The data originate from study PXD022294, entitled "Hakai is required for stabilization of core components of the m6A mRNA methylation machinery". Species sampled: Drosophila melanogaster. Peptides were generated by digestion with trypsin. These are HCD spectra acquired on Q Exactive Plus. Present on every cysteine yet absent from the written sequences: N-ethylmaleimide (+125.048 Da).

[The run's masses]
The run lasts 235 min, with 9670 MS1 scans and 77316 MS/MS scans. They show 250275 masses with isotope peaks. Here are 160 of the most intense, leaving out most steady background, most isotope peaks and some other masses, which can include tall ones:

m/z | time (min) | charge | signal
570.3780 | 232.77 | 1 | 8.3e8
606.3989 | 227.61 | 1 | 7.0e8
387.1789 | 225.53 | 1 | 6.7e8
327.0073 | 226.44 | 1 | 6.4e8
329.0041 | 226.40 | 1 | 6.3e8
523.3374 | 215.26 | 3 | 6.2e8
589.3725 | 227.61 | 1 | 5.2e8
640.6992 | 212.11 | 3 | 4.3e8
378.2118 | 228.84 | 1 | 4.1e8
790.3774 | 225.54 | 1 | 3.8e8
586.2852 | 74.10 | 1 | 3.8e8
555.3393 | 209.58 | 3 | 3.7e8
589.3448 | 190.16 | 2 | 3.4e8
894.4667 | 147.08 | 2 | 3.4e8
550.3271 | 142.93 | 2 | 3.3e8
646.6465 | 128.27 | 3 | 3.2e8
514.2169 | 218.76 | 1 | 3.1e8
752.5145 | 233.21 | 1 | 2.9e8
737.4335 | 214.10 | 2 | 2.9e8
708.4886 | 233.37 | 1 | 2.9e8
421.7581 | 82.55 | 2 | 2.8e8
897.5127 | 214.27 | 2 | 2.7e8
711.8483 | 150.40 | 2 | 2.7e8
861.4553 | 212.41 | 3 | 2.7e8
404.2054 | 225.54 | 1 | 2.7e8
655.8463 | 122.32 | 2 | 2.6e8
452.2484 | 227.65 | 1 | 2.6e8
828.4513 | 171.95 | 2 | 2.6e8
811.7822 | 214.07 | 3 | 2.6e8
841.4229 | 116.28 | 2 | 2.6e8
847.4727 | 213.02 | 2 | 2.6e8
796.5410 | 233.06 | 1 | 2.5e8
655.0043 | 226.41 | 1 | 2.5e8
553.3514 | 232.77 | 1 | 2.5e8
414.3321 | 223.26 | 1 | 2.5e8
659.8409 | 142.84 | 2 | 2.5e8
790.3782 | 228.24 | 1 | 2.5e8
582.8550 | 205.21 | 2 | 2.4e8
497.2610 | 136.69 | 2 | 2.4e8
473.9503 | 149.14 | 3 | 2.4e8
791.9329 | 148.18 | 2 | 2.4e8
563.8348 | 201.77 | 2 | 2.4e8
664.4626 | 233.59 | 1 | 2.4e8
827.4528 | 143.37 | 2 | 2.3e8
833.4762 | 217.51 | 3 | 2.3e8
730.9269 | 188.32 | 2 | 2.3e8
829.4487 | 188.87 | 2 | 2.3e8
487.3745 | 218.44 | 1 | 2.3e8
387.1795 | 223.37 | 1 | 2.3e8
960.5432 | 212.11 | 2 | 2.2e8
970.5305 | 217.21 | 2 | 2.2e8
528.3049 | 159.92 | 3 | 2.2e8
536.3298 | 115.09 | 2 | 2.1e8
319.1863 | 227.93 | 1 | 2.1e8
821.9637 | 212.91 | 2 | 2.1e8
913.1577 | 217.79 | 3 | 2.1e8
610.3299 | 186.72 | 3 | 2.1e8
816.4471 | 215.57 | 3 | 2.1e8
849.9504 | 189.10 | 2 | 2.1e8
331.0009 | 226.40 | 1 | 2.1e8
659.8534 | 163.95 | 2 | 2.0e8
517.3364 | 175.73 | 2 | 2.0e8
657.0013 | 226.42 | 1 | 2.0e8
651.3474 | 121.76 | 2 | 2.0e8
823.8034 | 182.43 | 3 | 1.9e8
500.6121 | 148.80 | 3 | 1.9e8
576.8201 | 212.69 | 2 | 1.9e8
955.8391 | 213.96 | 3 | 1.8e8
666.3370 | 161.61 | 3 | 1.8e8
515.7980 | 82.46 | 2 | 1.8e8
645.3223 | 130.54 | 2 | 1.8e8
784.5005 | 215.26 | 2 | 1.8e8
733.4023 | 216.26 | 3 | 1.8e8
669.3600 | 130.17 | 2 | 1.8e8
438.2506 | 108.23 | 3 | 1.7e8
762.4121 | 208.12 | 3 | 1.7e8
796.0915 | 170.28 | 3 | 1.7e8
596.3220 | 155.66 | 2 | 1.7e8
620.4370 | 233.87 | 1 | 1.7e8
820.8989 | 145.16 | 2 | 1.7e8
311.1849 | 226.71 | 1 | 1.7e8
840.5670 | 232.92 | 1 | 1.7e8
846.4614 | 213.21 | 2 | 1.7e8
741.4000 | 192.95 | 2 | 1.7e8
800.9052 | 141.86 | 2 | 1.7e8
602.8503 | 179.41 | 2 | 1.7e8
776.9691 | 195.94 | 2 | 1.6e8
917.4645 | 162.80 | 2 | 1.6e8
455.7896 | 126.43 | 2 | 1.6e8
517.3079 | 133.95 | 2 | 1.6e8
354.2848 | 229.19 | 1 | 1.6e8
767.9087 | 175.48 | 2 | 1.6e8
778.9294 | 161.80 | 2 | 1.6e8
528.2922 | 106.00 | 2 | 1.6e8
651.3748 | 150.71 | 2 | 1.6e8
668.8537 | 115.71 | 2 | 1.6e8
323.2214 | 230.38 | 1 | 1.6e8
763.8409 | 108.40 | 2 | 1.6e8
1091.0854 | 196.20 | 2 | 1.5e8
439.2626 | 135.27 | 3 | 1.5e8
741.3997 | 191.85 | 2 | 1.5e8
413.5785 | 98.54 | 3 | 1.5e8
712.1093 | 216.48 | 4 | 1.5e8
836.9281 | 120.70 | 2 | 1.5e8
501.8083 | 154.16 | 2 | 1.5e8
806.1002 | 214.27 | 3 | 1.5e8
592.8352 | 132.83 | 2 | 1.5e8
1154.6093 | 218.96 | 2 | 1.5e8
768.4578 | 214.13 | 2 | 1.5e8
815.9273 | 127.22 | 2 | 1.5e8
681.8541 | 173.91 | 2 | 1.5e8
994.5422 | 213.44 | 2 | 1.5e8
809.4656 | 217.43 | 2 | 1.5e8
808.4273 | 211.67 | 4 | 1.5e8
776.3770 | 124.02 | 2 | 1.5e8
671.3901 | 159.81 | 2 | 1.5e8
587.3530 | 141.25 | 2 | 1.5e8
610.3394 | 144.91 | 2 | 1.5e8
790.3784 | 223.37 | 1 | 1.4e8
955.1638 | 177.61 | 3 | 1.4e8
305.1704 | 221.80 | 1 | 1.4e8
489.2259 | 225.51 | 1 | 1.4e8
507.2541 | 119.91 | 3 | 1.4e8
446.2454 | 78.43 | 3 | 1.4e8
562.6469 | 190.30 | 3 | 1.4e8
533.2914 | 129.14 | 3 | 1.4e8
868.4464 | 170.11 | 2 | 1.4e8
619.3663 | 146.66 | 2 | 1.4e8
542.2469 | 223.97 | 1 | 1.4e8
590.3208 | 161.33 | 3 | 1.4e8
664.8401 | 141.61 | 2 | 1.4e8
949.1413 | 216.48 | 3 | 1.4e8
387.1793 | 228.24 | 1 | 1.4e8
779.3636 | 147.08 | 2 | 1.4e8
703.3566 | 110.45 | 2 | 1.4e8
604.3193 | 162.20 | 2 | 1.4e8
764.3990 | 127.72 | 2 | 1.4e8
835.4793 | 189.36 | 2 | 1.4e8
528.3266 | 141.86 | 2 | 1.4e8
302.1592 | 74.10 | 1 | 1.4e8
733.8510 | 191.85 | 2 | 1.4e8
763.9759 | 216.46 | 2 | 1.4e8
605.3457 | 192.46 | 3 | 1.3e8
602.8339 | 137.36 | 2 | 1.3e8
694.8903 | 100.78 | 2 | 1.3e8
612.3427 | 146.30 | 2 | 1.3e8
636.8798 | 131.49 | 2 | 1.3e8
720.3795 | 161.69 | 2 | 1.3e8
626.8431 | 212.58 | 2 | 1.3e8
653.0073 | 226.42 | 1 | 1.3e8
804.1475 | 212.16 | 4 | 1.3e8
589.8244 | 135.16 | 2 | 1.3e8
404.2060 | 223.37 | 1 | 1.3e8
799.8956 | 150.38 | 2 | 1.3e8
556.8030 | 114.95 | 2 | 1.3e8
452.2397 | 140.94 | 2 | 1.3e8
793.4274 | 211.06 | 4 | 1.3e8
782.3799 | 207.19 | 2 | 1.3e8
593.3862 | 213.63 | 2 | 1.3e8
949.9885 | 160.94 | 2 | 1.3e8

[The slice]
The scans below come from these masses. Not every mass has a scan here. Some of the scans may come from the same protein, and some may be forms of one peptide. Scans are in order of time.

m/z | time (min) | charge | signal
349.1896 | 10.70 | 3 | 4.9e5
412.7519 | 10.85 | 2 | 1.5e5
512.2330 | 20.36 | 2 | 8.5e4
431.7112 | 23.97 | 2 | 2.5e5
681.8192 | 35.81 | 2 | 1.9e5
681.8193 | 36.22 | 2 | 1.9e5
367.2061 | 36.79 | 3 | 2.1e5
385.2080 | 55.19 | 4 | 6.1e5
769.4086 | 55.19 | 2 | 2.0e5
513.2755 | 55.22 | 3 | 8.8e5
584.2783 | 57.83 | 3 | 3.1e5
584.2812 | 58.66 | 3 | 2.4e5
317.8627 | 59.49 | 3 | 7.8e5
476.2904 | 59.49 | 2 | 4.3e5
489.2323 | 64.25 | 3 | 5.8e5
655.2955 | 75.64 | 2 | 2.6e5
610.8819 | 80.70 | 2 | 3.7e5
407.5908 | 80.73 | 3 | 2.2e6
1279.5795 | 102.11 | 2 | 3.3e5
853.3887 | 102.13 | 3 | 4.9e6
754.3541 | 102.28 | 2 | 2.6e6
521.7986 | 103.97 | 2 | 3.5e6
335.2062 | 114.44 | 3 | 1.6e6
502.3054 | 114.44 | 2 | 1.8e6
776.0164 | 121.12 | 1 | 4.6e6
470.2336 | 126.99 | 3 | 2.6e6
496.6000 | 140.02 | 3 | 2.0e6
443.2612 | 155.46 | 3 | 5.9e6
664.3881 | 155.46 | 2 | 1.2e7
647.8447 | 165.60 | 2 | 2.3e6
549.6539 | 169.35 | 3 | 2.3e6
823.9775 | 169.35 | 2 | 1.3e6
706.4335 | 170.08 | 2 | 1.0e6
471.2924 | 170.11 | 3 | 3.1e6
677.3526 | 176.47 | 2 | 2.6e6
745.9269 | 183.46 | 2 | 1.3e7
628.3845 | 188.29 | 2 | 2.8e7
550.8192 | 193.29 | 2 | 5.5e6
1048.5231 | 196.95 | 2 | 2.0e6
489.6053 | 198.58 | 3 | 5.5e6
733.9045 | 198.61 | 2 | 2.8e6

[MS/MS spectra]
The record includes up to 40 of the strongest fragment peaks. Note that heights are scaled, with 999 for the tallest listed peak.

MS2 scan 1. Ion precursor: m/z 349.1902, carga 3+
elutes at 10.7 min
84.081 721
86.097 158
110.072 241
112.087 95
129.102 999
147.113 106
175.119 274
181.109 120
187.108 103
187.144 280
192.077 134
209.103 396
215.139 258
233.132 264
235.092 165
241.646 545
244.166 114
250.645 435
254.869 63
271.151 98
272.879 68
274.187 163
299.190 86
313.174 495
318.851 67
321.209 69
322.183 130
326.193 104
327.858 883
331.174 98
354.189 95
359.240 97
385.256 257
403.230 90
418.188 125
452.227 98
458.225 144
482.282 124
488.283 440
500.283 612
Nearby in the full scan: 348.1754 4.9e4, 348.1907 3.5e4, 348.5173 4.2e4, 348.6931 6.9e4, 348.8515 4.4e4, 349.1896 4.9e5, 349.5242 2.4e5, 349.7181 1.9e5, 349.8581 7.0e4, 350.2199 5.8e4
Possible identities:
* RNM[Oxidation]KPEVR (confident)
Protein: Large ribosomal subunit protein eL24 (RpL24, Q9VJY6)
Peak labels: 84.081 is Imm-K-NH3; 112.087 is Imm-R-NH3; 175.119 is y1; 250.645 is y4 2+; 271.151 is b2; 274.187 is y2; 327.858 is parent-CH4SO 3+; 354.189 is b3-CH4SO; 403.230 is y3; 418.188 is b3; 482.282 is b4-CH4SO; 500.283 is y4

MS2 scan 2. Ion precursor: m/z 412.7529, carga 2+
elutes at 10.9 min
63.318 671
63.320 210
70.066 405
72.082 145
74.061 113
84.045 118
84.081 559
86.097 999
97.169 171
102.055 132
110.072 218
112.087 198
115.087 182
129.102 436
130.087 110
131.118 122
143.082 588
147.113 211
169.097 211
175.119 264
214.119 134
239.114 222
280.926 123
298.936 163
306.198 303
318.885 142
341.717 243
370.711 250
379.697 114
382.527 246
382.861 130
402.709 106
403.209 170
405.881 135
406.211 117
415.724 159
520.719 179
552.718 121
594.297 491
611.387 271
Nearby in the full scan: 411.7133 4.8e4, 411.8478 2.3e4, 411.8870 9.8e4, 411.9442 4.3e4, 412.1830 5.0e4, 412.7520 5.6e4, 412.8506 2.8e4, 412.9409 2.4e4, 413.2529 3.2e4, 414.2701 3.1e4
Possible identities:
* AAAPAPAKK (tentative)
Protein: Large ribosomal subunit protein eL24 (RpL24, Q9VJY6), if the peptide is right
Peak labels: 70.066 is Imm-P; 84.081 is Imm-K-NH3; 115.087 is a2; 129.102 is y1-H2O; 130.087 is y1-NH3; 143.082 is b2; 147.113 is y1; 214.119 is b3; 306.198 is y6 2+; 341.717 is y7 2+; 611.387 is y6

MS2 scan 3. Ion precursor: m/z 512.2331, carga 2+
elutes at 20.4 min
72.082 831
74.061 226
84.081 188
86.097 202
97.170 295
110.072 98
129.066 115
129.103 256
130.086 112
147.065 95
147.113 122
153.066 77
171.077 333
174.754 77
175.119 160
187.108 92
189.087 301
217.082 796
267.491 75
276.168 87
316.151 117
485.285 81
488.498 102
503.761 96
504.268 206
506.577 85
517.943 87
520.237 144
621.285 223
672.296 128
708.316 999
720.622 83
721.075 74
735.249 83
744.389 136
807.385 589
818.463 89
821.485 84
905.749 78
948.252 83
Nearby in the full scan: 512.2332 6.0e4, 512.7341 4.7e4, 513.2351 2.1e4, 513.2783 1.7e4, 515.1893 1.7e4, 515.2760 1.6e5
Possible identities:
* TDVSTDETR (confident)
Protein: Trio (trio, Q7KY09)
Peak labels: 72.082 is Imm-V; 74.061 is a1; 175.119 is y1; 187.108 is VS internal; 189.087 is a2; 217.082 is b2; 276.168 is y2; 316.151 is b3; 520.237 is y4; 621.285 is y5; 708.316 is y6; 807.385 is y7

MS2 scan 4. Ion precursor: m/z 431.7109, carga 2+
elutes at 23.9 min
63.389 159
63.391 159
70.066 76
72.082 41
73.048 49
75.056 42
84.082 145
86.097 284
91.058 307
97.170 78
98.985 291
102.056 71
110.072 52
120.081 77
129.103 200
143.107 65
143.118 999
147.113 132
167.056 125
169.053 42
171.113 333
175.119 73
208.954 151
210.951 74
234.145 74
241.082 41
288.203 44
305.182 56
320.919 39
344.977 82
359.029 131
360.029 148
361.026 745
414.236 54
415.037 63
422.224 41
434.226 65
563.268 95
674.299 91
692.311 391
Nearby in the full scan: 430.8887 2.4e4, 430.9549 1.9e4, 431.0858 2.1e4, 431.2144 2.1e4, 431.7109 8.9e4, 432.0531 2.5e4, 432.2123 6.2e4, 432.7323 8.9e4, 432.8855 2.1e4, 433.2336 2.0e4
Possible identities:
* GIEEEASK (confident)
Protein: Large ribosomal subunit protein eL24 (RpL24, Q9VJY6)
Peak labels: 84.082 is Imm-K-NH3; 86.097 is Imm-L/I; 102.056 is Imm-E; 129.103 is y1-H2O; 143.118 is a2; 147.113 is y1; 171.113 is b2; 234.145 is y2; 305.182 is y3; 434.226 is y4; 563.268 is y5; 674.299 is y6-H2O; 692.311 is y6

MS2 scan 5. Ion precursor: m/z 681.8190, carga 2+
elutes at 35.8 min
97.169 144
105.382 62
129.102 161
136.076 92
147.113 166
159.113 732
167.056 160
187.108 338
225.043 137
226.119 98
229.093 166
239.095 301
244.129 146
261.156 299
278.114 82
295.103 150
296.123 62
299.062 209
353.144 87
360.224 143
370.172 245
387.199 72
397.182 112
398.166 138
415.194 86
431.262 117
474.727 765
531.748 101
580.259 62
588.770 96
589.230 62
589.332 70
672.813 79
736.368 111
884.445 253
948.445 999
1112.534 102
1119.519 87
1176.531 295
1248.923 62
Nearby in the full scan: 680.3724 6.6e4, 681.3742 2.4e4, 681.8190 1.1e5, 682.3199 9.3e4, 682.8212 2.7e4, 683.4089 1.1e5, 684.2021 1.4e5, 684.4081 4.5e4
Possible identities:
* SVGGNPDM[Oxidation]SAAVNK (confident)
Protein: Trio (trio, Q7KY09)
Peak labels: 129.102 is y1-H2O; 147.113 is y1; 159.113 is a2; 187.108 is b2; 226.119 is b3-H2O; 229.093 is GGN internal; 244.129 is b3; 261.156 is y2; 360.224 is y3; 387.199 is a5; 397.182 is b5-H2O; 398.166 is b5-NH3; 415.194 is b5; 431.262 is y4; 474.727 is y9 2+; 531.748 is y10 2+; 580.259 is y12-NH3 2+; 588.770 is y12 2+; 589.230 is PDM[Oxidation]SAA internal; 589.332 is y6; 672.813 is parent-H2O 2+; 736.368 is y7; 884.445 is y9-CH4SO; 948.445 is y9; 1112.534 is y12-CH4SO; 1119.519 is y11; 1176.531 is y12

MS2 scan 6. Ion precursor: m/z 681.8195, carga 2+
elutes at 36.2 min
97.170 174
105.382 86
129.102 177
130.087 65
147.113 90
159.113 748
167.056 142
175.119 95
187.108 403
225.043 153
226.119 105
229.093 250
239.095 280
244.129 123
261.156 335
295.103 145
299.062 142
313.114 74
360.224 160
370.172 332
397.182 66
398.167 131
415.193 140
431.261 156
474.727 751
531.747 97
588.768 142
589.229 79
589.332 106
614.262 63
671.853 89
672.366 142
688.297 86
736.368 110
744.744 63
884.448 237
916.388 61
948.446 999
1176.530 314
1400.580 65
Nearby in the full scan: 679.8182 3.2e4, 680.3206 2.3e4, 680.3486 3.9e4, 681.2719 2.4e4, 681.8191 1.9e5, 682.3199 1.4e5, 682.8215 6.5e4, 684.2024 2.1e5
The same precursor as scan 5 and at about the same time. The peaks in common include that scan's y4, y6, y7, y9, y9 2+, y10 2+, y12 and y12 2+.
Possible identities:
* SVGGNPDM[Oxidation]SAAVNK (confident)
Protein: Trio (trio, Q7KY09)
Peak labels: 129.102 is y1-H2O; 130.087 is y1-NH3; 147.113 is y1; 159.113 is a2; 187.108 is b2; 226.119 is b3-H2O; 229.093 is GGN internal; 244.129 is b3; 261.156 is y2; 360.224 is y3; 397.182 is b5-H2O; 398.167 is b5-NH3; 415.193 is b5; 431.261 is y4; 474.727 is y9 2+; 531.747 is y10 2+; 588.768 is y12 2+; 589.229 is PDM[Oxidation]SAA internal; 589.332 is y6; 672.366 is y7-CH4SO; 736.368 is y7; 884.448 is y9-CH4SO; 948.446 is y9; 1176.530 is y12

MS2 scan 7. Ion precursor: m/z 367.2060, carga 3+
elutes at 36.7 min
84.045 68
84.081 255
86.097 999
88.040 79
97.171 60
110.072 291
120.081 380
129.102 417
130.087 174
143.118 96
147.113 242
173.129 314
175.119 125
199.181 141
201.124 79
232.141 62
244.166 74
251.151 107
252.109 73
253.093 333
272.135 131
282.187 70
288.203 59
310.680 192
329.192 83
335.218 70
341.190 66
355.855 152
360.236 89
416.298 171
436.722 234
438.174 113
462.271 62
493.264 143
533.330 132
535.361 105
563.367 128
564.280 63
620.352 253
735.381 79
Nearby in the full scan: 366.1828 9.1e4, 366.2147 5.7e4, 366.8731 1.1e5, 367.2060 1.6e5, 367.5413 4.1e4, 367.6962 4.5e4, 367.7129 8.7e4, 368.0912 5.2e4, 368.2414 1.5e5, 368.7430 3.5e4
Possible identities:
* NHGEVFLRK (fairly confident)
Protein: Trio (trio, Q7KY09)
Peak labels: 84.045 is Imm-E-H2O; 84.081 is Imm-K-NH3; 86.097 is Imm-L/I; 110.072 is Imm-H; 120.081 is Imm-F; 129.102 is y1-H2O; 130.087 is y1-NH3; 147.113 is y1; 252.109 is b2; 282.187 is y4 2+; 329.192 is y8 3+; 416.298 is y3; 438.174 is b4; 563.367 is y4

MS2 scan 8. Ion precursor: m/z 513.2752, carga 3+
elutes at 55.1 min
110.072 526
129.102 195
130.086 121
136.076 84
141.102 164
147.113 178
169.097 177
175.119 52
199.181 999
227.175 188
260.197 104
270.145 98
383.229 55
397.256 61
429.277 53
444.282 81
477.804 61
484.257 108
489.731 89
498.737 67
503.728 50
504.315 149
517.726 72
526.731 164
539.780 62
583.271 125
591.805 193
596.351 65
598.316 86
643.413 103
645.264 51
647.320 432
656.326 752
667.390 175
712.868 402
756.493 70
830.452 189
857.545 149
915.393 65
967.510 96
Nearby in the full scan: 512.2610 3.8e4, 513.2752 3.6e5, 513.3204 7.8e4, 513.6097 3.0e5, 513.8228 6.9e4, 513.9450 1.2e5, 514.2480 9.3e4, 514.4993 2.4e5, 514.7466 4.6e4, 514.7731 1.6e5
Possible identities:
* LIESQHYAAQHIK (confident)
Protein: Trio (trio, Q7KY09)
Peak labels: 110.072 is Imm-H; 129.102 is y1-H2O; 130.086 is y1-NH3; 136.076 is Imm-Y; 147.113 is y1; 199.181 is a2; 227.175 is b2; 260.197 is y2; 397.256 is y3; 484.257 is y8 2+; 539.780 is y9-NH3 2+; 591.805 is y10 2+; 596.351 is y5; 647.320 is y11-H2O 2+; 656.326 is y11 2+; 667.390 is y6; 712.868 is y12 2+; 830.452 is y7; 967.510 is y8

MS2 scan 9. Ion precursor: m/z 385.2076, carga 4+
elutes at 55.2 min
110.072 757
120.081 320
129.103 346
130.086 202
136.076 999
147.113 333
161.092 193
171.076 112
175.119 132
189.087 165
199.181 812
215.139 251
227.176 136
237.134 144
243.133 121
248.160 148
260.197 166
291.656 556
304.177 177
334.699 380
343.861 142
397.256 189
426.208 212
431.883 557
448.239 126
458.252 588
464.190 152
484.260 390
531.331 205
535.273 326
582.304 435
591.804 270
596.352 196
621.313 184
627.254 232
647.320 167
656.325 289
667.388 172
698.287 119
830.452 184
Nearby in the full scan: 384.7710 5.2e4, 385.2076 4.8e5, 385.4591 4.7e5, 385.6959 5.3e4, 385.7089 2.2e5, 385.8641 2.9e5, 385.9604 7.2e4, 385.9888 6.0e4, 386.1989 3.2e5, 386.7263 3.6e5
The same neutral mass as scan 8, in a different charge state and at about the same time. The peaks in common include scan 8's y2, y3, y5, y6, y7, y8 2+, y10 2+ and y11 2+.
Possible identities:
* LIESQHYAAQHIK (confident)
Protein: Trio (trio, Q7KY09)
Peak labels: 110.072 is Imm-H; 129.103 is y1-H2O; 130.086 is y1-NH3; 136.076 is Imm-Y; 147.113 is y1; 199.181 is a2; 215.139 is IE-CO internal; 227.176 is b2; 243.133 is IE internal; 260.197 is y2; 397.256 is y3; 484.260 is y8 2+; 591.804 is y10 2+; 596.352 is y5; 647.320 is y11-H2O 2+; 656.325 is y11 2+; 667.388 is y6; 830.452 is y7
Further peaks fit a co-eluting peptide: RFPGYSAETK, 3+, precursor 385.86. Ions: 248.160 is y2; 304.177 is b2; 448.239 is y4; 458.252 is b4; 535.273 is y5; 621.313 is b5

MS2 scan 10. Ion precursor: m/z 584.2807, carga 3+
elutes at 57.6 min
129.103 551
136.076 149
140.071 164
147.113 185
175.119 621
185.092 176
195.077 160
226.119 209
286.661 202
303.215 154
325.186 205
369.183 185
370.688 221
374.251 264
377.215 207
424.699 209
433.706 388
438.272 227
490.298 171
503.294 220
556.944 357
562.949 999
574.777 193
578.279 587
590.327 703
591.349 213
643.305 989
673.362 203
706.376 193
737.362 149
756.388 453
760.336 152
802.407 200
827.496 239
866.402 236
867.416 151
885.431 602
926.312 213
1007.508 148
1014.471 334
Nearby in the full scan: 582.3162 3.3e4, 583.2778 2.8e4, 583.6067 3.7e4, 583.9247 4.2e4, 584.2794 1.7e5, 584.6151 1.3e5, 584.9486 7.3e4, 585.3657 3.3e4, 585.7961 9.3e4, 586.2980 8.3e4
Possible identities:
* EREIDLEEM[Oxidation]SEAKR (confident)
Protein: Trio (trio, Q7KY09)
Peak labels: 175.119 is y1; 286.661 is y5-H2O 2+; 303.215 is y2; 369.183 is y6 2+; 374.251 is y3; 424.699 is y7-H2O 2+; 433.706 is y7 2+; 503.294 is y4; 562.949 is parent-CH4SO 3+; 578.279 is parent-H2O 3+; 590.327 is y5; 643.305 is b5; 673.362 is y6-CH4SO; 737.362 is y6; 756.388 is b6; 802.407 is y7-CH4SO; 866.402 is y7; 867.416 is b7-H2O; 885.431 is b7; 1014.471 is b8

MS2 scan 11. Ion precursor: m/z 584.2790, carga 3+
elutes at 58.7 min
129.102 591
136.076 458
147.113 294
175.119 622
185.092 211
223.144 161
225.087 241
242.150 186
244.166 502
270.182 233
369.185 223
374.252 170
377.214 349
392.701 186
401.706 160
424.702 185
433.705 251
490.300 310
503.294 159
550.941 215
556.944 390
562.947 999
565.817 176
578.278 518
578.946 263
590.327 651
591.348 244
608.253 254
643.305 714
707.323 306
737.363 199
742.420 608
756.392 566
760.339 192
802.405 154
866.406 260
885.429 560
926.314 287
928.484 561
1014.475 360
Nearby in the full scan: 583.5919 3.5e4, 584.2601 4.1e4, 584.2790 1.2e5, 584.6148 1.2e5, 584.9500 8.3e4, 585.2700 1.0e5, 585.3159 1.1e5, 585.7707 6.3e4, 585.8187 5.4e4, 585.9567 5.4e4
The same precursor as scan 10. Shared peaks include scan 10's y1, y3, y4, y5, y6, y6 2+, y7 and y7 2+.
Possible identities:
* EREIDLEEM[Oxidation]SEAKR (confident)
Protein: Trio (trio, Q7KY09)
Peak labels: 175.119 is y1; 369.185 is y6 2+; 374.252 is y3; 401.706 is y7-CH4SO 2+; 424.702 is y7-H2O 2+; 433.705 is y7 2+; 503.294 is y4; 562.947 is parent-CH4SO 3+; 578.278 is parent-H2O 3+; 590.327 is y5; 643.305 is b5; 737.363 is y6; 756.392 is b6; 802.405 is y7-CH4SO; 866.406 is y7; 885.429 is b7; 1014.475 is b8

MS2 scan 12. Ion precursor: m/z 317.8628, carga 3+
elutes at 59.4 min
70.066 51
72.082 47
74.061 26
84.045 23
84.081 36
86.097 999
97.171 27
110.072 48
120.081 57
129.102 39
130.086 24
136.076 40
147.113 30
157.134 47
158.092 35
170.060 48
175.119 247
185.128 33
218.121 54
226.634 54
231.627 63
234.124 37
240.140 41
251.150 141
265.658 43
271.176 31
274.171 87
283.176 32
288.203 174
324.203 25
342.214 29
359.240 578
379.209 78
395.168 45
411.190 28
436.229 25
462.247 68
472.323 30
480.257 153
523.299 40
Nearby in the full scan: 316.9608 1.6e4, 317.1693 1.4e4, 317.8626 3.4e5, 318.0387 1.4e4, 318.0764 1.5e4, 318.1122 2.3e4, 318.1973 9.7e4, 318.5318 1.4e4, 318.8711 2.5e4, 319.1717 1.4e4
Possible identities:
* LHQTLALR (confident)
Protein: Trio (trio, Q7KY09)
Peak labels: 74.061 is Imm-T; 84.045 is Imm-Q-NH3; 86.097 is Imm-L/I; 110.072 is Imm-H; 157.134 is LA-CO internal; 158.092 is y1-NH3; 175.119 is y1; 185.128 is LA internal; 231.627 is b4-H2O 2+; 251.150 is b2; 271.176 is y2-NH3; 288.203 is y2; 342.214 is y3-NH3; 359.240 is y3; 379.209 is b3; 462.247 is b4-H2O; 472.323 is y4; 480.257 is b4

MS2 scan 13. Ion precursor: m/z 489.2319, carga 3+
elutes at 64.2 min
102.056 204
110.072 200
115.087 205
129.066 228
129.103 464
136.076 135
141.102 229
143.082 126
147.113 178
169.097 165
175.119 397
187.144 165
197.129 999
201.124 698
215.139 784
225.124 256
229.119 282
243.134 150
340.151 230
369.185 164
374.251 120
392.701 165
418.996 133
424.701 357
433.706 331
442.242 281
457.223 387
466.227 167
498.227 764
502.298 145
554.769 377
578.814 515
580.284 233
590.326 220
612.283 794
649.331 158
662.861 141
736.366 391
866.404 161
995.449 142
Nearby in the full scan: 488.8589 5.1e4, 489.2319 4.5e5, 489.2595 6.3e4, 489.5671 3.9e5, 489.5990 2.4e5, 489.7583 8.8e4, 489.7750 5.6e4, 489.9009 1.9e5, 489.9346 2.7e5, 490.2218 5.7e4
Compared with scan 11, this peptide measures about 285.14 Da lighter. Shared peaks include that scan's y1, y3, y5, y6 2+, y7 and y7 2+.
Possible identities:
* EIDLEEM[Oxidation]SEAKR (confident)
Protein: Trio (trio, Q7KY09)
Peak labels: 102.056 is a1; 175.119 is y1; 201.124 is ID-CO internal; 215.139 is a2; 225.124 is b2-H2O; 229.119 is ID internal; 243.134 is b2; 340.151 is b3-H2O; 369.185 is y6 2+; 374.251 is y3; 424.701 is y7-H2O 2+; 433.706 is y7 2+; 466.227 is y8-CH4SO 2+; 498.227 is y8 2+; 554.769 is y9 2+; 580.284 is y10-CH4SO 2+; 590.326 is y5; 612.283 is y10 2+; 866.404 is y7; 995.449 is y8

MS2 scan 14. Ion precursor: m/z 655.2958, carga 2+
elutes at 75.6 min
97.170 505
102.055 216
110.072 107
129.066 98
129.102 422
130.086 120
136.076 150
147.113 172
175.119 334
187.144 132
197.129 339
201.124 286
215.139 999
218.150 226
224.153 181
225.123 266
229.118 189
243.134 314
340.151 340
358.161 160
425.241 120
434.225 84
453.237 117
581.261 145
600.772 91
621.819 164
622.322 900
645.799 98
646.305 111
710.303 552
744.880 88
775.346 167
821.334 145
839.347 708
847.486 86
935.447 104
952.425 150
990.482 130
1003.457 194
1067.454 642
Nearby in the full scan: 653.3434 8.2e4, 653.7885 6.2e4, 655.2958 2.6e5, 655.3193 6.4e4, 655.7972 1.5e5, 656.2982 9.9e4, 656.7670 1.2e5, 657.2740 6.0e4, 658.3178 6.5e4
Relative to scan 13, this peptide measures about 156.10 Da lighter. The peaks in common include scan 13's b2. Moved by the same mass: that scan's y3 to 218.150 (y2 here), y5 to 434.225 (y4 here), y7 to 710.303 (y6 here), y8 to 839.347 (y7 here).
Possible identities:
* EIDLEEM[Oxidation]SEAK (confident)
Protein: Trio (trio, Q7KY09)
Peak labels: 102.055 is a1; 129.102 is y1-H2O; 130.086 is y1-NH3; 147.113 is y1; 201.124 is y2-NH3; 215.139 is a2; 218.150 is y2; 225.123 is b2-H2O; 229.118 is ID internal; 243.134 is b2; 340.151 is b3-H2O; 358.161 is b3; 434.225 is y4; 453.237 is b4-H2O; 581.261 is y5; 646.305 is y6-CH4SO; 710.303 is y6; 775.346 is y7-CH4SO; 821.334 is y7-H2O; 839.347 is y7; 952.425 is y8; 1003.457 is y9-CH4SO; 1067.454 is y9

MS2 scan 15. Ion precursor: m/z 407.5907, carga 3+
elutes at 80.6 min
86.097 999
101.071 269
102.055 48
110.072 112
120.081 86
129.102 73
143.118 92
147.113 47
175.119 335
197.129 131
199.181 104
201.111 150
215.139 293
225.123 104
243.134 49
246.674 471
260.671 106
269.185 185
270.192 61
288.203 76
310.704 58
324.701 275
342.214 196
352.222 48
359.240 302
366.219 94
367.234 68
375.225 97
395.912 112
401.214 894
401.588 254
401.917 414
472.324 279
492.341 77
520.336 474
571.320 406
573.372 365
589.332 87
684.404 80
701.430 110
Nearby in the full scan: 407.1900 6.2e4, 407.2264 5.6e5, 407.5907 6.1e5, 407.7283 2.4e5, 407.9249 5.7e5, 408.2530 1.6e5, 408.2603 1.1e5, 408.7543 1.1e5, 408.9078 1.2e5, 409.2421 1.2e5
Against scan 12, the neutral mass is about 269.18 Da heavier. Recurring here: that scan's y1, y2, y3 and y4. Shifted by that mass: that scan's b2 to 520.336 (b4 here).
Possible identities:
* LRLHQTLALR (confident)
Protein: Trio (trio, Q7KY09)
Peak labels: 86.097 is Imm-L/I; 101.071 is Imm-Q; 110.072 is Imm-H; 175.119 is y1; 197.129 is TL-H2O internal; 215.139 is TL internal; 260.671 is b4 2+; 270.192 is b2; 288.203 is y2; 324.701 is b5 2+; 342.214 is y3-NH3; 359.240 is y3; 366.219 is b6-H2O 2+; 375.225 is b6 2+; 401.588 is parent-H2O 3+; 401.917 is parent-NH3 3+; 472.324 is y4; 492.341 is a4; 520.336 is b4; 573.372 is y5; 684.404 is y6-NH3; 701.430 is y6

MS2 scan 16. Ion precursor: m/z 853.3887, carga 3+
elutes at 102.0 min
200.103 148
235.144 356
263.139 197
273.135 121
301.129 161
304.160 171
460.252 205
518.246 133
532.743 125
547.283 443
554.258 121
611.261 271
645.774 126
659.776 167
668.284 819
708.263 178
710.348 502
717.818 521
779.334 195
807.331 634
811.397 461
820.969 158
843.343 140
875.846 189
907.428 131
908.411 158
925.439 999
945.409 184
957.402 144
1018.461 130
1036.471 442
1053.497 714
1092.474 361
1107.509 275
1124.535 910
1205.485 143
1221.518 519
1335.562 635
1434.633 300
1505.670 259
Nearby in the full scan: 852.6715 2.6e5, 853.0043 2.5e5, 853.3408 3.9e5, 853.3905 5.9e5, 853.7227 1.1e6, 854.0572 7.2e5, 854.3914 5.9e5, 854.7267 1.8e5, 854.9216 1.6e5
Possible identities:
* VYQTSHDNFENVAQNTYSNAQK (confident)
Protein: Trio (trio, Q7KY09)
Peak labels: 200.103 is AQ internal; 235.144 is a2; 263.139 is b2; 460.252 is y4; 518.246 is y9-H2O 2+; 547.283 is y5; 554.258 is y10-NH3 2+; 611.261 is b10 2+; 659.776 is b11-NH3 2+; 668.284 is b11 2+; 710.348 is y6; 717.818 is b12 2+; 811.397 is y7; 907.428 is y8-H2O; 908.411 is y8-NH3; 925.439 is y8; 945.409 is b8; 1036.471 is y9-NH3; 1053.497 is y9; 1092.474 is b9; 1107.509 is y10-NH3; 1124.535 is y10; 1221.518 is b10; 1335.562 is b11; 1434.633 is b12; 1505.670 is b13

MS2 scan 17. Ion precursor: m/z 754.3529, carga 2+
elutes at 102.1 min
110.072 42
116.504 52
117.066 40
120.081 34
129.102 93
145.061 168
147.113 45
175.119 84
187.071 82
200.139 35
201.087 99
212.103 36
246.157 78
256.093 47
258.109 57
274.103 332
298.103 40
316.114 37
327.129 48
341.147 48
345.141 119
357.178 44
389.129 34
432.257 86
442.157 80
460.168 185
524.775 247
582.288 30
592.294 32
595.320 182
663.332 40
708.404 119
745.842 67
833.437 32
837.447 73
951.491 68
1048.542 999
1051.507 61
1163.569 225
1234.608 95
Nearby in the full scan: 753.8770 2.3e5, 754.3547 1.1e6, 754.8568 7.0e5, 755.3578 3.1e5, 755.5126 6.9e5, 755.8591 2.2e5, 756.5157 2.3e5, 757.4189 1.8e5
Possible identities:
* SGEADPNEIYSVAR (confident)
Protein: Trio (trio, Q7KY09)
Peak labels: 117.066 is a2; 145.061 is b2; 175.119 is y1; 187.071 is GE internal; 201.087 is EA internal; 212.103 is PN internal; 246.157 is y2; 256.093 is b3-H2O; 258.109 is GEA internal; 274.103 is b3; 298.103 is EAD-H2O internal; 316.114 is EAD internal; 327.129 is b4-H2O; 341.147 is PNE internal; 345.141 is b4; 357.178 is NEI internal; 432.257 is y4; 442.157 is b5-H2O; 460.168 is b5; 524.775 is y9 2+; 582.288 is y10 2+; 595.320 is y5; 708.404 is y6; 745.842 is parent-NH3 2+; 837.447 is y7; 951.491 is y8; 1048.542 is y9; 1163.569 is y10; 1234.608 is y11

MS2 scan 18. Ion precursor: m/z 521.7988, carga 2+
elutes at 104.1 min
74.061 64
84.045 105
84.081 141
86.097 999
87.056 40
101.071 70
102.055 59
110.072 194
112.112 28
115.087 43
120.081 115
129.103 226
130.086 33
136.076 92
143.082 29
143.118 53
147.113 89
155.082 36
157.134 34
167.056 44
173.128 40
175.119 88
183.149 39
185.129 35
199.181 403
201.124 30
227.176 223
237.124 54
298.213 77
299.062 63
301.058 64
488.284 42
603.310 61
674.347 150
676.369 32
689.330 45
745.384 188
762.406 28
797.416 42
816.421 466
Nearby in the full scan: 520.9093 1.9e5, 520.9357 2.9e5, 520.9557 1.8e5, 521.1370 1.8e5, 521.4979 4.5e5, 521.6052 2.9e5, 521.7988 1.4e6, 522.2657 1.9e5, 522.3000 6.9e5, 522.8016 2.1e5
Possible identities:
* LLAAADELAR (confident)
Protein: Trio (trio, Q7KY09)
Peak labels: 84.045 is Imm-E-H2O; 86.097 is Imm-L/I; 102.055 is Imm-E; 115.087 is AA-CO internal; 143.082 is AA internal; 157.134 is LA-CO internal; 175.119 is y1; 185.129 is LA internal; 199.181 is a2; 227.176 is b2; 298.213 is b3; 488.284 is y4; 603.310 is y5; 674.347 is y6; 745.384 is y7; 816.421 is y8

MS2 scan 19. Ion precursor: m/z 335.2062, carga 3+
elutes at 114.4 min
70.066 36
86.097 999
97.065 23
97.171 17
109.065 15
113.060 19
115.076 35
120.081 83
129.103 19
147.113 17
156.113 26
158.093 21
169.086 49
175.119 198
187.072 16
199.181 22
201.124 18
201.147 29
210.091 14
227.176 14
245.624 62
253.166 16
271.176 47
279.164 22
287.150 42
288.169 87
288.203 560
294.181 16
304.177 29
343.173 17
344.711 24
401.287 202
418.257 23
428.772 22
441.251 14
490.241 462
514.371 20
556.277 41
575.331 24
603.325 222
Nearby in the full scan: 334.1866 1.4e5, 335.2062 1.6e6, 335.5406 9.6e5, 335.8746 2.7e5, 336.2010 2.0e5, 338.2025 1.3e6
Possible identities:
* FRADLILR (confident)
Protein: Trio (trio, Q7KY09)
Peak labels: 86.097 is Imm-L/I; 120.081 is Imm-F; 158.093 is y1-NH3; 175.119 is y1; 187.072 is AD internal; 199.181 is LI-CO internal; 201.147 is y3 2+; 227.176 is LI internal; 245.624 is b4 2+; 271.176 is y2-NH3; 287.150 is b2-NH3; 288.203 is y2; 304.177 is b2; 343.173 is RAD internal; 401.287 is y3; 428.772 is y7 2+; 490.241 is b4; 514.371 is y4; 575.331 is a5; 603.325 is b5

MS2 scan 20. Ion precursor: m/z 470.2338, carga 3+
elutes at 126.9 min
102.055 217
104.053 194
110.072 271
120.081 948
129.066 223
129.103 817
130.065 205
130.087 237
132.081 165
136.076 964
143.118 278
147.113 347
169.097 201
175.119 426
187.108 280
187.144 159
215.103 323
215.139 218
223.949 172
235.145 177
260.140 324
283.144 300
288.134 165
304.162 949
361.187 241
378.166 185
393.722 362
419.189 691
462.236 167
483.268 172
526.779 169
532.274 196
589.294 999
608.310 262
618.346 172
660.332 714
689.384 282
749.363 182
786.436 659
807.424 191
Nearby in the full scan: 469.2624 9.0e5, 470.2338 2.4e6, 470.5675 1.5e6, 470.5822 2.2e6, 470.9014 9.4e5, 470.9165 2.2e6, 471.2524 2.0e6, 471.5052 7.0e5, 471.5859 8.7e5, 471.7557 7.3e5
Possible identities:
* TWKDFAAGLDER (confident)
Protein: Trio (trio, Q7KY09)
Peak labels: 102.055 is Imm-E; 120.081 is Imm-F; 175.119 is y1; 260.140 is a2; 288.134 is b2; 304.162 is y2; 419.189 is y3; 462.236 is KDFA internal; 532.274 is y4; 589.294 is y5; 660.332 is y6; 749.363 is b6

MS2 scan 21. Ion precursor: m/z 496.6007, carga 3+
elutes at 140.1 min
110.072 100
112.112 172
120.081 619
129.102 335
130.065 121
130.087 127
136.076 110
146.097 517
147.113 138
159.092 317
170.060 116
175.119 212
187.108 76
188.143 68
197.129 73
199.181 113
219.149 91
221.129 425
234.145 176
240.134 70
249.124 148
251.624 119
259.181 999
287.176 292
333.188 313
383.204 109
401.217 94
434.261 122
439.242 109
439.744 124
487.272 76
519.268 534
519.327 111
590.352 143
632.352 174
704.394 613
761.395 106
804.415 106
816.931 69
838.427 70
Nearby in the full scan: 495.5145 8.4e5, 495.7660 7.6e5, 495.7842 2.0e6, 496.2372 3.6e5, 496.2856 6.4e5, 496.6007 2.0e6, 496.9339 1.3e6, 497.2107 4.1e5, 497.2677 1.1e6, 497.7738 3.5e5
Possible identities:
* QKVELEELWSAR (fairly confident)
Protein: Trio (trio, Q7KY09)
Peak labels: 120.081 is b2-H2O 2+; 159.092 is Imm-W; 175.119 is y1; 240.134 is b2-NH3; 251.624 is y4-NH3 2+; 333.188 is y3; 519.268 is y4; 632.352 is y5; 761.395 is y6; 838.427 is b7-H2O

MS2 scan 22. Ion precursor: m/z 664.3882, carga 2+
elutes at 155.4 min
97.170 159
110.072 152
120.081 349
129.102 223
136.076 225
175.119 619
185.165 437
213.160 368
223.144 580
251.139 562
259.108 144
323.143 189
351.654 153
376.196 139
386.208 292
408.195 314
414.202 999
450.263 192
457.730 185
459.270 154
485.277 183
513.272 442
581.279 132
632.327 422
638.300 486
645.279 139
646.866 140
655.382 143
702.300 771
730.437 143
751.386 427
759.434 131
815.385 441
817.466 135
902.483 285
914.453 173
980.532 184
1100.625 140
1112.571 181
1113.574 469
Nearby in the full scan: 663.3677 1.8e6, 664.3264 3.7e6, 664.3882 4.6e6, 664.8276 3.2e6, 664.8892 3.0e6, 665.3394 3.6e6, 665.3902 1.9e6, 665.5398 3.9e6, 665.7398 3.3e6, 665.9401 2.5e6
Possible identities:
* ARDLLTLLQER (fairly confident)
Protein: Trio (trio, Q7KY09)
Peak labels: 175.119 is y1; 414.202 is y3-H2O; 655.382 is parent-H2O 2+; 759.434 is y6; 1100.625 is y9

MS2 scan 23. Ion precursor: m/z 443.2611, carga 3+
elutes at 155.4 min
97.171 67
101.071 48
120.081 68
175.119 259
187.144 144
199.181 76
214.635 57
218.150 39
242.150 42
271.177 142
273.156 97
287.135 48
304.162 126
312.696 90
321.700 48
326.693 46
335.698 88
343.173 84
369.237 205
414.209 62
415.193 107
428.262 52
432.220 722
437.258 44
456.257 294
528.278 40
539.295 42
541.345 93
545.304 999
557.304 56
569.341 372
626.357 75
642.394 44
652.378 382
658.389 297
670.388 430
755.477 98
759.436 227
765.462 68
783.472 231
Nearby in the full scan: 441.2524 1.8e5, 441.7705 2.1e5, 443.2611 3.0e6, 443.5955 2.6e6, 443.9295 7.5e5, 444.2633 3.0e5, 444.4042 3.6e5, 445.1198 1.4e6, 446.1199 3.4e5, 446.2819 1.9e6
Possible identities:
* ARDLLTLLQER (confident)
Protein: Trio (trio, Q7KY09)
Peak labels: 101.071 is Imm-Q; 175.119 is y1; 242.150 is LQ internal; 273.156 is y4 2+; 287.135 is y2-NH3; 304.162 is y2; 326.693 is b6-H2O 2+; 335.698 is b6 2+; 343.173 is b3; 414.209 is y3-H2O; 415.193 is y3-NH3; 428.262 is a4; 432.220 is y3; 437.258 is parent-H2O 3+; 456.257 is b4; 528.278 is y4-NH3; 541.345 is a5; 545.304 is y4; 569.341 is b5; 642.394 is a6; 652.378 is b6-H2O; 658.389 is y5; 670.388 is b6; 755.477 is a7; 759.436 is y6; 765.462 is b7-H2O; 783.472 is b7

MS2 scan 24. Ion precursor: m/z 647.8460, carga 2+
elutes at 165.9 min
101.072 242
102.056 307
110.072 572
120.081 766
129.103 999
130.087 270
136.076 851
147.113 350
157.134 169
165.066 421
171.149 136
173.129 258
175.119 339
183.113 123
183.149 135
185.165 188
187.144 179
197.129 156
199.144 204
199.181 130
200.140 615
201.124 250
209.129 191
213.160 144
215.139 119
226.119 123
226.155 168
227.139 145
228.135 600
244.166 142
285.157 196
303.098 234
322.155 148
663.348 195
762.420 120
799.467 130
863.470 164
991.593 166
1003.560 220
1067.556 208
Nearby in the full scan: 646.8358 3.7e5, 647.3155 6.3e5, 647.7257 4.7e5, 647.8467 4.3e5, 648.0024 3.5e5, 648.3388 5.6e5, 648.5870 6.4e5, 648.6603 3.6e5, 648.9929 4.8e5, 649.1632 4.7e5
Possible identities:
* NLGFTVIIDM[Oxidation]R (confident)
Protein: Trio (trio, Q7KY09)
Peak labels: 120.081 is Imm-F; 175.119 is y1; 200.140 is a2; 228.135 is b2; 285.157 is b3; 322.155 is y2; 663.348 is y5; 762.420 is y6; 799.467 is y7-CH4SO; 863.470 is y7; 1003.560 is y9-CH4SO; 1067.556 is y9

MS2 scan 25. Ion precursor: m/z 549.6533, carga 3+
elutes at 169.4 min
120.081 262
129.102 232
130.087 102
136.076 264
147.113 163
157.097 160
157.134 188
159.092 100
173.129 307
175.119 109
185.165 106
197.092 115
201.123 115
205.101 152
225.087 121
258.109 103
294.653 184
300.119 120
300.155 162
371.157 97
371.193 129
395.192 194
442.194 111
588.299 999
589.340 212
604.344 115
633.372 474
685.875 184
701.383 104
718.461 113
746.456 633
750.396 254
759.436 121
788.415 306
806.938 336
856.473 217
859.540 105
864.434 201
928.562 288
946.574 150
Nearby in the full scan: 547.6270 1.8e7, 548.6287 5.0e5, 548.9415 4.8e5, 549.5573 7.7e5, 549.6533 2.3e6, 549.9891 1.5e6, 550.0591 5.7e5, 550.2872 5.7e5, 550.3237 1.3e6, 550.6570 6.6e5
Possible identities:
* RLLSYLISIPSDAAK (fairly confident)
Protein: Trio (trio, Q7KY09)
Peak labels: 129.102 is y1-H2O; 130.087 is y1-NH3; 136.076 is Imm-Y; 147.113 is y1; 201.123 is y2-NH3; 258.109 is DAA internal; 294.653 is y6 2+; 300.119 is PSD internal; 371.157 is PSDA internal; 442.194 is PSDAA internal; 588.299 is y6; 633.372 is b5; 701.383 is y7; 718.461 is a6; 746.456 is b6; 788.415 is y8; 859.540 is b7; 928.562 is b8-H2O; 946.574 is b8

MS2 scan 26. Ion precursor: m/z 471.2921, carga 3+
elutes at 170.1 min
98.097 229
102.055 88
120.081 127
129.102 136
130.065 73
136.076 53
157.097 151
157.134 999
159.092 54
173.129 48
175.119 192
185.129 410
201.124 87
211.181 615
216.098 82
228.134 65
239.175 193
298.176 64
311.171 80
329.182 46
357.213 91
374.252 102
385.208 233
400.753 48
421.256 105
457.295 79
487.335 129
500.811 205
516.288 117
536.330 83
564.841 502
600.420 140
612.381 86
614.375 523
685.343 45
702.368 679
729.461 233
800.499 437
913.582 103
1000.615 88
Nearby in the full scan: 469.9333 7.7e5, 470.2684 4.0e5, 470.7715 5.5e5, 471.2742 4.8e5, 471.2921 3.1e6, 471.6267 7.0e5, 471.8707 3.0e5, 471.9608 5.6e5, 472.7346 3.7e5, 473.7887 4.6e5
Possible identities:
* AIVGASLAEILAKR (confident)
Protein: Large ribosomal subunit protein eL24 (RpL24, Q9VJY6)
Peak labels: 102.055 is Imm-E; 129.102 is VG-CO internal; 157.097 is VG internal; 157.134 is a2; 173.129 is SL-CO internal; 175.119 is y1; 185.129 is b2; 201.124 is SL internal; 216.098 is GAS internal; 228.134 is VGA internal; 329.182 is GASL internal; 374.252 is y3; 400.753 is y7 2+; 457.295 is y8 2+; 487.335 is y4; 500.811 is y9 2+; 536.330 is y10 2+; 564.841 is y11 2+; 600.420 is y5; 614.375 is y12 2+; 729.461 is y6; 800.499 is y7; 913.582 is y8; 1000.615 is y9

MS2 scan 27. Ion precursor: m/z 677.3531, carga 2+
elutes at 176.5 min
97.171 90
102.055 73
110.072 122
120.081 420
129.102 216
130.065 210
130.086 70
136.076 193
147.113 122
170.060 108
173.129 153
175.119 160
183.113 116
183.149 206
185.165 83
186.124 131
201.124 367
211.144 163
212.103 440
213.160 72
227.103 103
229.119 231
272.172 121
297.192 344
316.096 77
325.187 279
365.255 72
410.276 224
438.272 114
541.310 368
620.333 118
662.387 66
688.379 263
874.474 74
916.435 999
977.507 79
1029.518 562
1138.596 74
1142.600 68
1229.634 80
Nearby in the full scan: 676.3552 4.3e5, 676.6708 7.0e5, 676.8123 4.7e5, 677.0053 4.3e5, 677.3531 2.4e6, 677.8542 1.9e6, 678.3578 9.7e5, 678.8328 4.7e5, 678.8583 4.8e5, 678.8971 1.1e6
Possible identities:
* GGPLLCFPATPR (confident)
Protein: Trio (trio, Q7KY09)
Peak labels: 120.081 is Imm-F; 175.119 is y1; 183.149 is PL-CO internal; 211.144 is PL internal; 212.103 is b3; 272.172 is y2; 297.192 is a4; 325.187 is b4; 410.276 is a5; 438.272 is b5; 541.310 is y5; 620.333 is y10 2+; 688.379 is y6; 916.435 is y7; 1029.518 is y8; 1142.600 is y9

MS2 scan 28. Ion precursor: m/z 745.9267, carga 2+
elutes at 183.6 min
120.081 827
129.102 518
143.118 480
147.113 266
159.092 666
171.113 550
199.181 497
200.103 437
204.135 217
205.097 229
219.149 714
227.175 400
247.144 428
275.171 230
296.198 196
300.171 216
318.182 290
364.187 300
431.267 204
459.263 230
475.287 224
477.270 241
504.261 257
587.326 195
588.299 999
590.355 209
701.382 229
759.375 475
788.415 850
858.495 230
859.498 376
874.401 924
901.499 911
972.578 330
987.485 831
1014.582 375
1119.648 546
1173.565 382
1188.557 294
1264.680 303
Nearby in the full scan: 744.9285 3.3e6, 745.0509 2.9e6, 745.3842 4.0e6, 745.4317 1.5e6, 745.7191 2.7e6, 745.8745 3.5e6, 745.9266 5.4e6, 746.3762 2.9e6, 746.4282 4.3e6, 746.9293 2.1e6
Compared with scan 25, the neutral mass is about 156.10 Da lighter. Recurring here: that scan's y1, y6, y7 and y8. Moved by the same mass: that scan's b5 to 477.270 (b4 here), b6 to 590.355 (b5 here).
Possible identities:
* LLSYLISIPSDAAK (confident)
Protein: Trio (trio, Q7KY09)
Peak labels: 129.102 is y1-H2O; 147.113 is y1; 199.181 is a2; 227.175 is b2; 296.198 is b3-H2O; 364.187 is LSY internal; 459.263 is b4-H2O; 477.270 is b4; 588.299 is y6; 590.355 is b5; 701.382 is y7; 788.415 is y8; 901.499 is y9; 1014.582 is y10; 1264.680 is y12

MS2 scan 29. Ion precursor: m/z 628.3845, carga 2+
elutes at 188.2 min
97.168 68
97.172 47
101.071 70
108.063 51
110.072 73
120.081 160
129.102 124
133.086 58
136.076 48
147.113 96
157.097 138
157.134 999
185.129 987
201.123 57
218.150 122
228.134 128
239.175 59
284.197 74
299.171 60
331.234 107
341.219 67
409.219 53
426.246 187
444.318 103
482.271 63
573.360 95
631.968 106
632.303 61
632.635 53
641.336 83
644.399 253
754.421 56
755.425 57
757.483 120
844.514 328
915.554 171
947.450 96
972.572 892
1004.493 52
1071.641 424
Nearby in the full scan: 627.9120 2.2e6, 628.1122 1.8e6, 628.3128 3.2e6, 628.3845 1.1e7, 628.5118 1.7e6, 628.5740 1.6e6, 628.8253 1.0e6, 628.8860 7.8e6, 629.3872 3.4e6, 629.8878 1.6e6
Against scan 26, this peptide measures about 156.10 Da lighter. The peaks in common include scan 26's b2. Moved by the same mass: scan 26's y3 to 218.150 (y2 here), y4 to 331.234 (y3 here), y5 to 444.318 (y4 here), y6 to 573.360 (y5 here), y7 to 644.399 (y6 here).
Possible identities:
* AIVGASLAEILAK (confident)
Protein: Large ribosomal subunit protein eL24 (RpL24, Q9VJY6)
Peak labels: 129.102 is y1-H2O; 147.113 is y1; 157.097 is VG internal; 157.134 is a2; 185.129 is b2; 201.123 is y2-NH3; 218.150 is y2; 228.134 is VGA internal; 284.197 is b3; 331.234 is y3; 341.219 is b4; 444.318 is y4; 573.360 is y5; 644.399 is y6; 757.483 is y7; 844.514 is y8; 915.554 is y9; 972.572 is y10; 1071.641 is y11

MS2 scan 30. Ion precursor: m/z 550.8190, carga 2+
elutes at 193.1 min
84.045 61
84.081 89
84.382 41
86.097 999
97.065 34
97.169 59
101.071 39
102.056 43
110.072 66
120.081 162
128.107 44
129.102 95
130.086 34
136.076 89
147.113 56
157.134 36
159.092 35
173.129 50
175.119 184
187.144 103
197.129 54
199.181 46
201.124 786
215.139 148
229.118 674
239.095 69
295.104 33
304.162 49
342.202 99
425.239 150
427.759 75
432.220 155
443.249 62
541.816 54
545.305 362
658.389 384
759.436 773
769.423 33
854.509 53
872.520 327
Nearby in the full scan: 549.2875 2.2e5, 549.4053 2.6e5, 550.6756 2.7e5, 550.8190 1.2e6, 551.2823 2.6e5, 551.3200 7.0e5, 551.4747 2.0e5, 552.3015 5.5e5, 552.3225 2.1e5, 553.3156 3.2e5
Compared with scan 23, this peptide measures about 227.14 Da lighter. Shared peaks include scan 23's y1, y2, y3, y4, y5 and y6. Moved by the same mass: scan 23's b4 to 229.118 (b2 here), b5 to 342.202 (b3 here), b6 to 443.249 (b4 here).
Possible identities:
* DLLTLLQER (confident)
Protein: Trio (trio, Q7KY09)
Peak labels: 84.045 is Imm-E-H2O; 86.097 is Imm-L/I; 101.071 is Imm-Q; 102.056 is Imm-E; 175.119 is y1; 187.144 is LT-CO internal; 197.129 is LT-H2O internal; 201.124 is a2; 215.139 is LT internal; 229.118 is b2; 304.162 is y2; 342.202 is b3; 425.239 is b4-H2O; 427.759 is y7-H2O 2+; 432.220 is y3; 443.249 is b4; 541.816 is parent-H2O 2+; 545.305 is y4; 658.389 is y5; 759.436 is y6; 854.509 is y7-H2O; 872.520 is y7

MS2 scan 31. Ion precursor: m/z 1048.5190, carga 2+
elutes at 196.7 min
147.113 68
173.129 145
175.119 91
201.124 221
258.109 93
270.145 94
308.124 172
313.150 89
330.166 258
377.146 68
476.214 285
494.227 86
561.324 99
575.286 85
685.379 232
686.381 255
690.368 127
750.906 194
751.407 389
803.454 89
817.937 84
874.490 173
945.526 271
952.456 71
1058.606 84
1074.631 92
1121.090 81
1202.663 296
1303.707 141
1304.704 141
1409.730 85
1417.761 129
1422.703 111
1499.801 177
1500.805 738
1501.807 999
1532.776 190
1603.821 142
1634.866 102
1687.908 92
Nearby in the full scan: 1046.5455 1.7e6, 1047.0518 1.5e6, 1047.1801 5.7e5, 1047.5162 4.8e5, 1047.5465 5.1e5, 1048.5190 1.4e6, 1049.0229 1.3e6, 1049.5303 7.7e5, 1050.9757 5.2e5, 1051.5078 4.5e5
Possible identities:
* SLEYADNTGSIAALEATLEK (confident)
Protein: Trio (trio, Q7KY09)
Peak labels: 147.113 is y1; 173.129 is a2; 201.124 is b2; 330.166 is b3; 561.324 is y5; 690.368 is y6; 803.454 is y7; 874.490 is y8; 945.526 is y9; 1058.606 is y10; 1202.663 is y12; 1303.707 is y13; 1304.704 is y13 isotope; 1417.761 is y14; 1532.776 is y15; 1603.821 is y16

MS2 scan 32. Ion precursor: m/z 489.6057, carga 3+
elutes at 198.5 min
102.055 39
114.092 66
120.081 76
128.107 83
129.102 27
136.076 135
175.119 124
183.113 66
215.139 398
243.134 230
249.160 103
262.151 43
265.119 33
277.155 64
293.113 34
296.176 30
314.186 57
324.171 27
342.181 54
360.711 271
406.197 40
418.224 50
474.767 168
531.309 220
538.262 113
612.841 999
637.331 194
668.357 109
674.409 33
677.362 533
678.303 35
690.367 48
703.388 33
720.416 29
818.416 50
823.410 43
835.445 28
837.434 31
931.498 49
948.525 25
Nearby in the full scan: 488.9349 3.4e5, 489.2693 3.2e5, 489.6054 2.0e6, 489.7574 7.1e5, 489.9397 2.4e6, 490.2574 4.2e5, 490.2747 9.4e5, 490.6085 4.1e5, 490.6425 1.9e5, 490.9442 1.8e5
Possible identities:
* IEYLLDFLRER (confident)
Protein: Trio (trio, Q7KY09)
Peak labels: 102.055 is Imm-E; 120.081 is Imm-F; 136.076 is Imm-Y; 175.119 is y1; 215.139 is a2; 243.134 is b2; 249.160 is YL-CO internal; 265.119 is EY-CO internal; 277.155 is YL internal; 293.113 is EY internal; 360.711 is y5 2+; 406.197 is b3; 418.224 is y6 2+; 474.767 is y7 2+; 531.309 is y8 2+; 612.841 is y9 2+; 668.357 is y10-H2O 2+; 677.362 is y10 2+; 703.388 is y5-NH3; 720.416 is y5; 818.416 is y6-NH3; 835.445 is y6; 931.498 is y7-NH3; 948.525 is y7

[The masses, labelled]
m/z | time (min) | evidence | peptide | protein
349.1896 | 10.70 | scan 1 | RNM[Oxidation]KPEVR | RpL24
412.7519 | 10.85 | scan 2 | AAAPAPAKK (only a guess) | RpL24, if the peptide is right
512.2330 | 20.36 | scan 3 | TDVSTDETR | trio
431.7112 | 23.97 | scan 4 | GIEEEASK | RpL24
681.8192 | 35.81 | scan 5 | SVGGNPDM[Oxidation]SAAVNK | trio
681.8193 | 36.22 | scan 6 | SVGGNPDM[Oxidation]SAAVNK | trio
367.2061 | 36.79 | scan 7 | NHGEVFLRK | trio
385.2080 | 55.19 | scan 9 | LIESQHYAAQHIK | trio
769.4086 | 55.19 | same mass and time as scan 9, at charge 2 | LIESQHYAAQHIK | trio
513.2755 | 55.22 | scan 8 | LIESQHYAAQHIK | trio
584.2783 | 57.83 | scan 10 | EREIDLEEM[Oxidation]SEAKR | trio
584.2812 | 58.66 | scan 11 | EREIDLEEM[Oxidation]SEAKR | trio
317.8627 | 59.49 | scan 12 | LHQTLALR | trio
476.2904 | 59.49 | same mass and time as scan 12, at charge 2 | LHQTLALR | trio
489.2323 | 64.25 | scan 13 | EIDLEEM[Oxidation]SEAKR | trio
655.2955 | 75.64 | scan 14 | EIDLEEM[Oxidation]SEAK | trio
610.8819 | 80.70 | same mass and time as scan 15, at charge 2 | LRLHQTLALR | trio
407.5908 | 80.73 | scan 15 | LRLHQTLALR | trio
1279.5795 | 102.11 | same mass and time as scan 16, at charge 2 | VYQTSHDNFENVAQNTYSNAQK | trio
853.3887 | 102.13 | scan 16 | VYQTSHDNFENVAQNTYSNAQK | trio
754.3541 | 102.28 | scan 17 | SGEADPNEIYSVAR | trio
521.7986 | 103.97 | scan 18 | LLAAADELAR | trio
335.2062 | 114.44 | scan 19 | FRADLILR | trio
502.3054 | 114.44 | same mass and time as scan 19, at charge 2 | FRADLILR | trio
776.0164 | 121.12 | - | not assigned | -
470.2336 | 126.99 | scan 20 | TWKDFAAGLDER | trio
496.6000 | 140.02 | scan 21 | QKVELEELWSAR | trio
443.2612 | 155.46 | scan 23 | ARDLLTLLQER | trio
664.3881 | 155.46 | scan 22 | ARDLLTLLQER | trio
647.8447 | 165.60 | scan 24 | NLGFTVIIDM[Oxidation]R | trio
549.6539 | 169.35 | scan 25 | RLLSYLISIPSDAAK | trio
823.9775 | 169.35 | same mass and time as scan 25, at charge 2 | RLLSYLISIPSDAAK | trio
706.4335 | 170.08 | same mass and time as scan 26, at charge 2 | AIVGASLAEILAKR | RpL24
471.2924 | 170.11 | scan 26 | AIVGASLAEILAKR | RpL24
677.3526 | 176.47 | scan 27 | GGPLLCFPATPR | trio
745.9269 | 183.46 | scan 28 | LLSYLISIPSDAAK | trio
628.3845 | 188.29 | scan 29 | AIVGASLAEILAK | RpL24
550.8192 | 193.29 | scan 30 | DLLTLLQER | trio
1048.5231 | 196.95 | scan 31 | SLEYADNTGSIAALEATLEK | trio
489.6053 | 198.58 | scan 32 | IEYLLDFLRER | trio
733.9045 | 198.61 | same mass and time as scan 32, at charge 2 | IEYLLDFLRER | trio

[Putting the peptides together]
- Scans 1, 4, 26 and 29: 4 peptides of Large ribosomal subunit protein eL24 (RpL24, Q9VJY6). These scans cover residues 62-69 and 81-101 of its 155 residues. Scan 2 may belong here too.
- Scans 3, 5, 6, 7, 8, 9, 10, 11, 12, 13, 14, 15, 16, 17, 18, 19, 20, 21, 22, 23, 24, 25, 27, 28, 30, 31 and 32: 23 peptides of Trio (trio, Q7KY09). These scans cover residues 6-16, 28-39, 50-75, 270-283, 381-393, 402-413, 555-564, 579-587, 600-645, 687-695, 739-758, 762-773, 775-782 and 867-889 of its 2263 residues.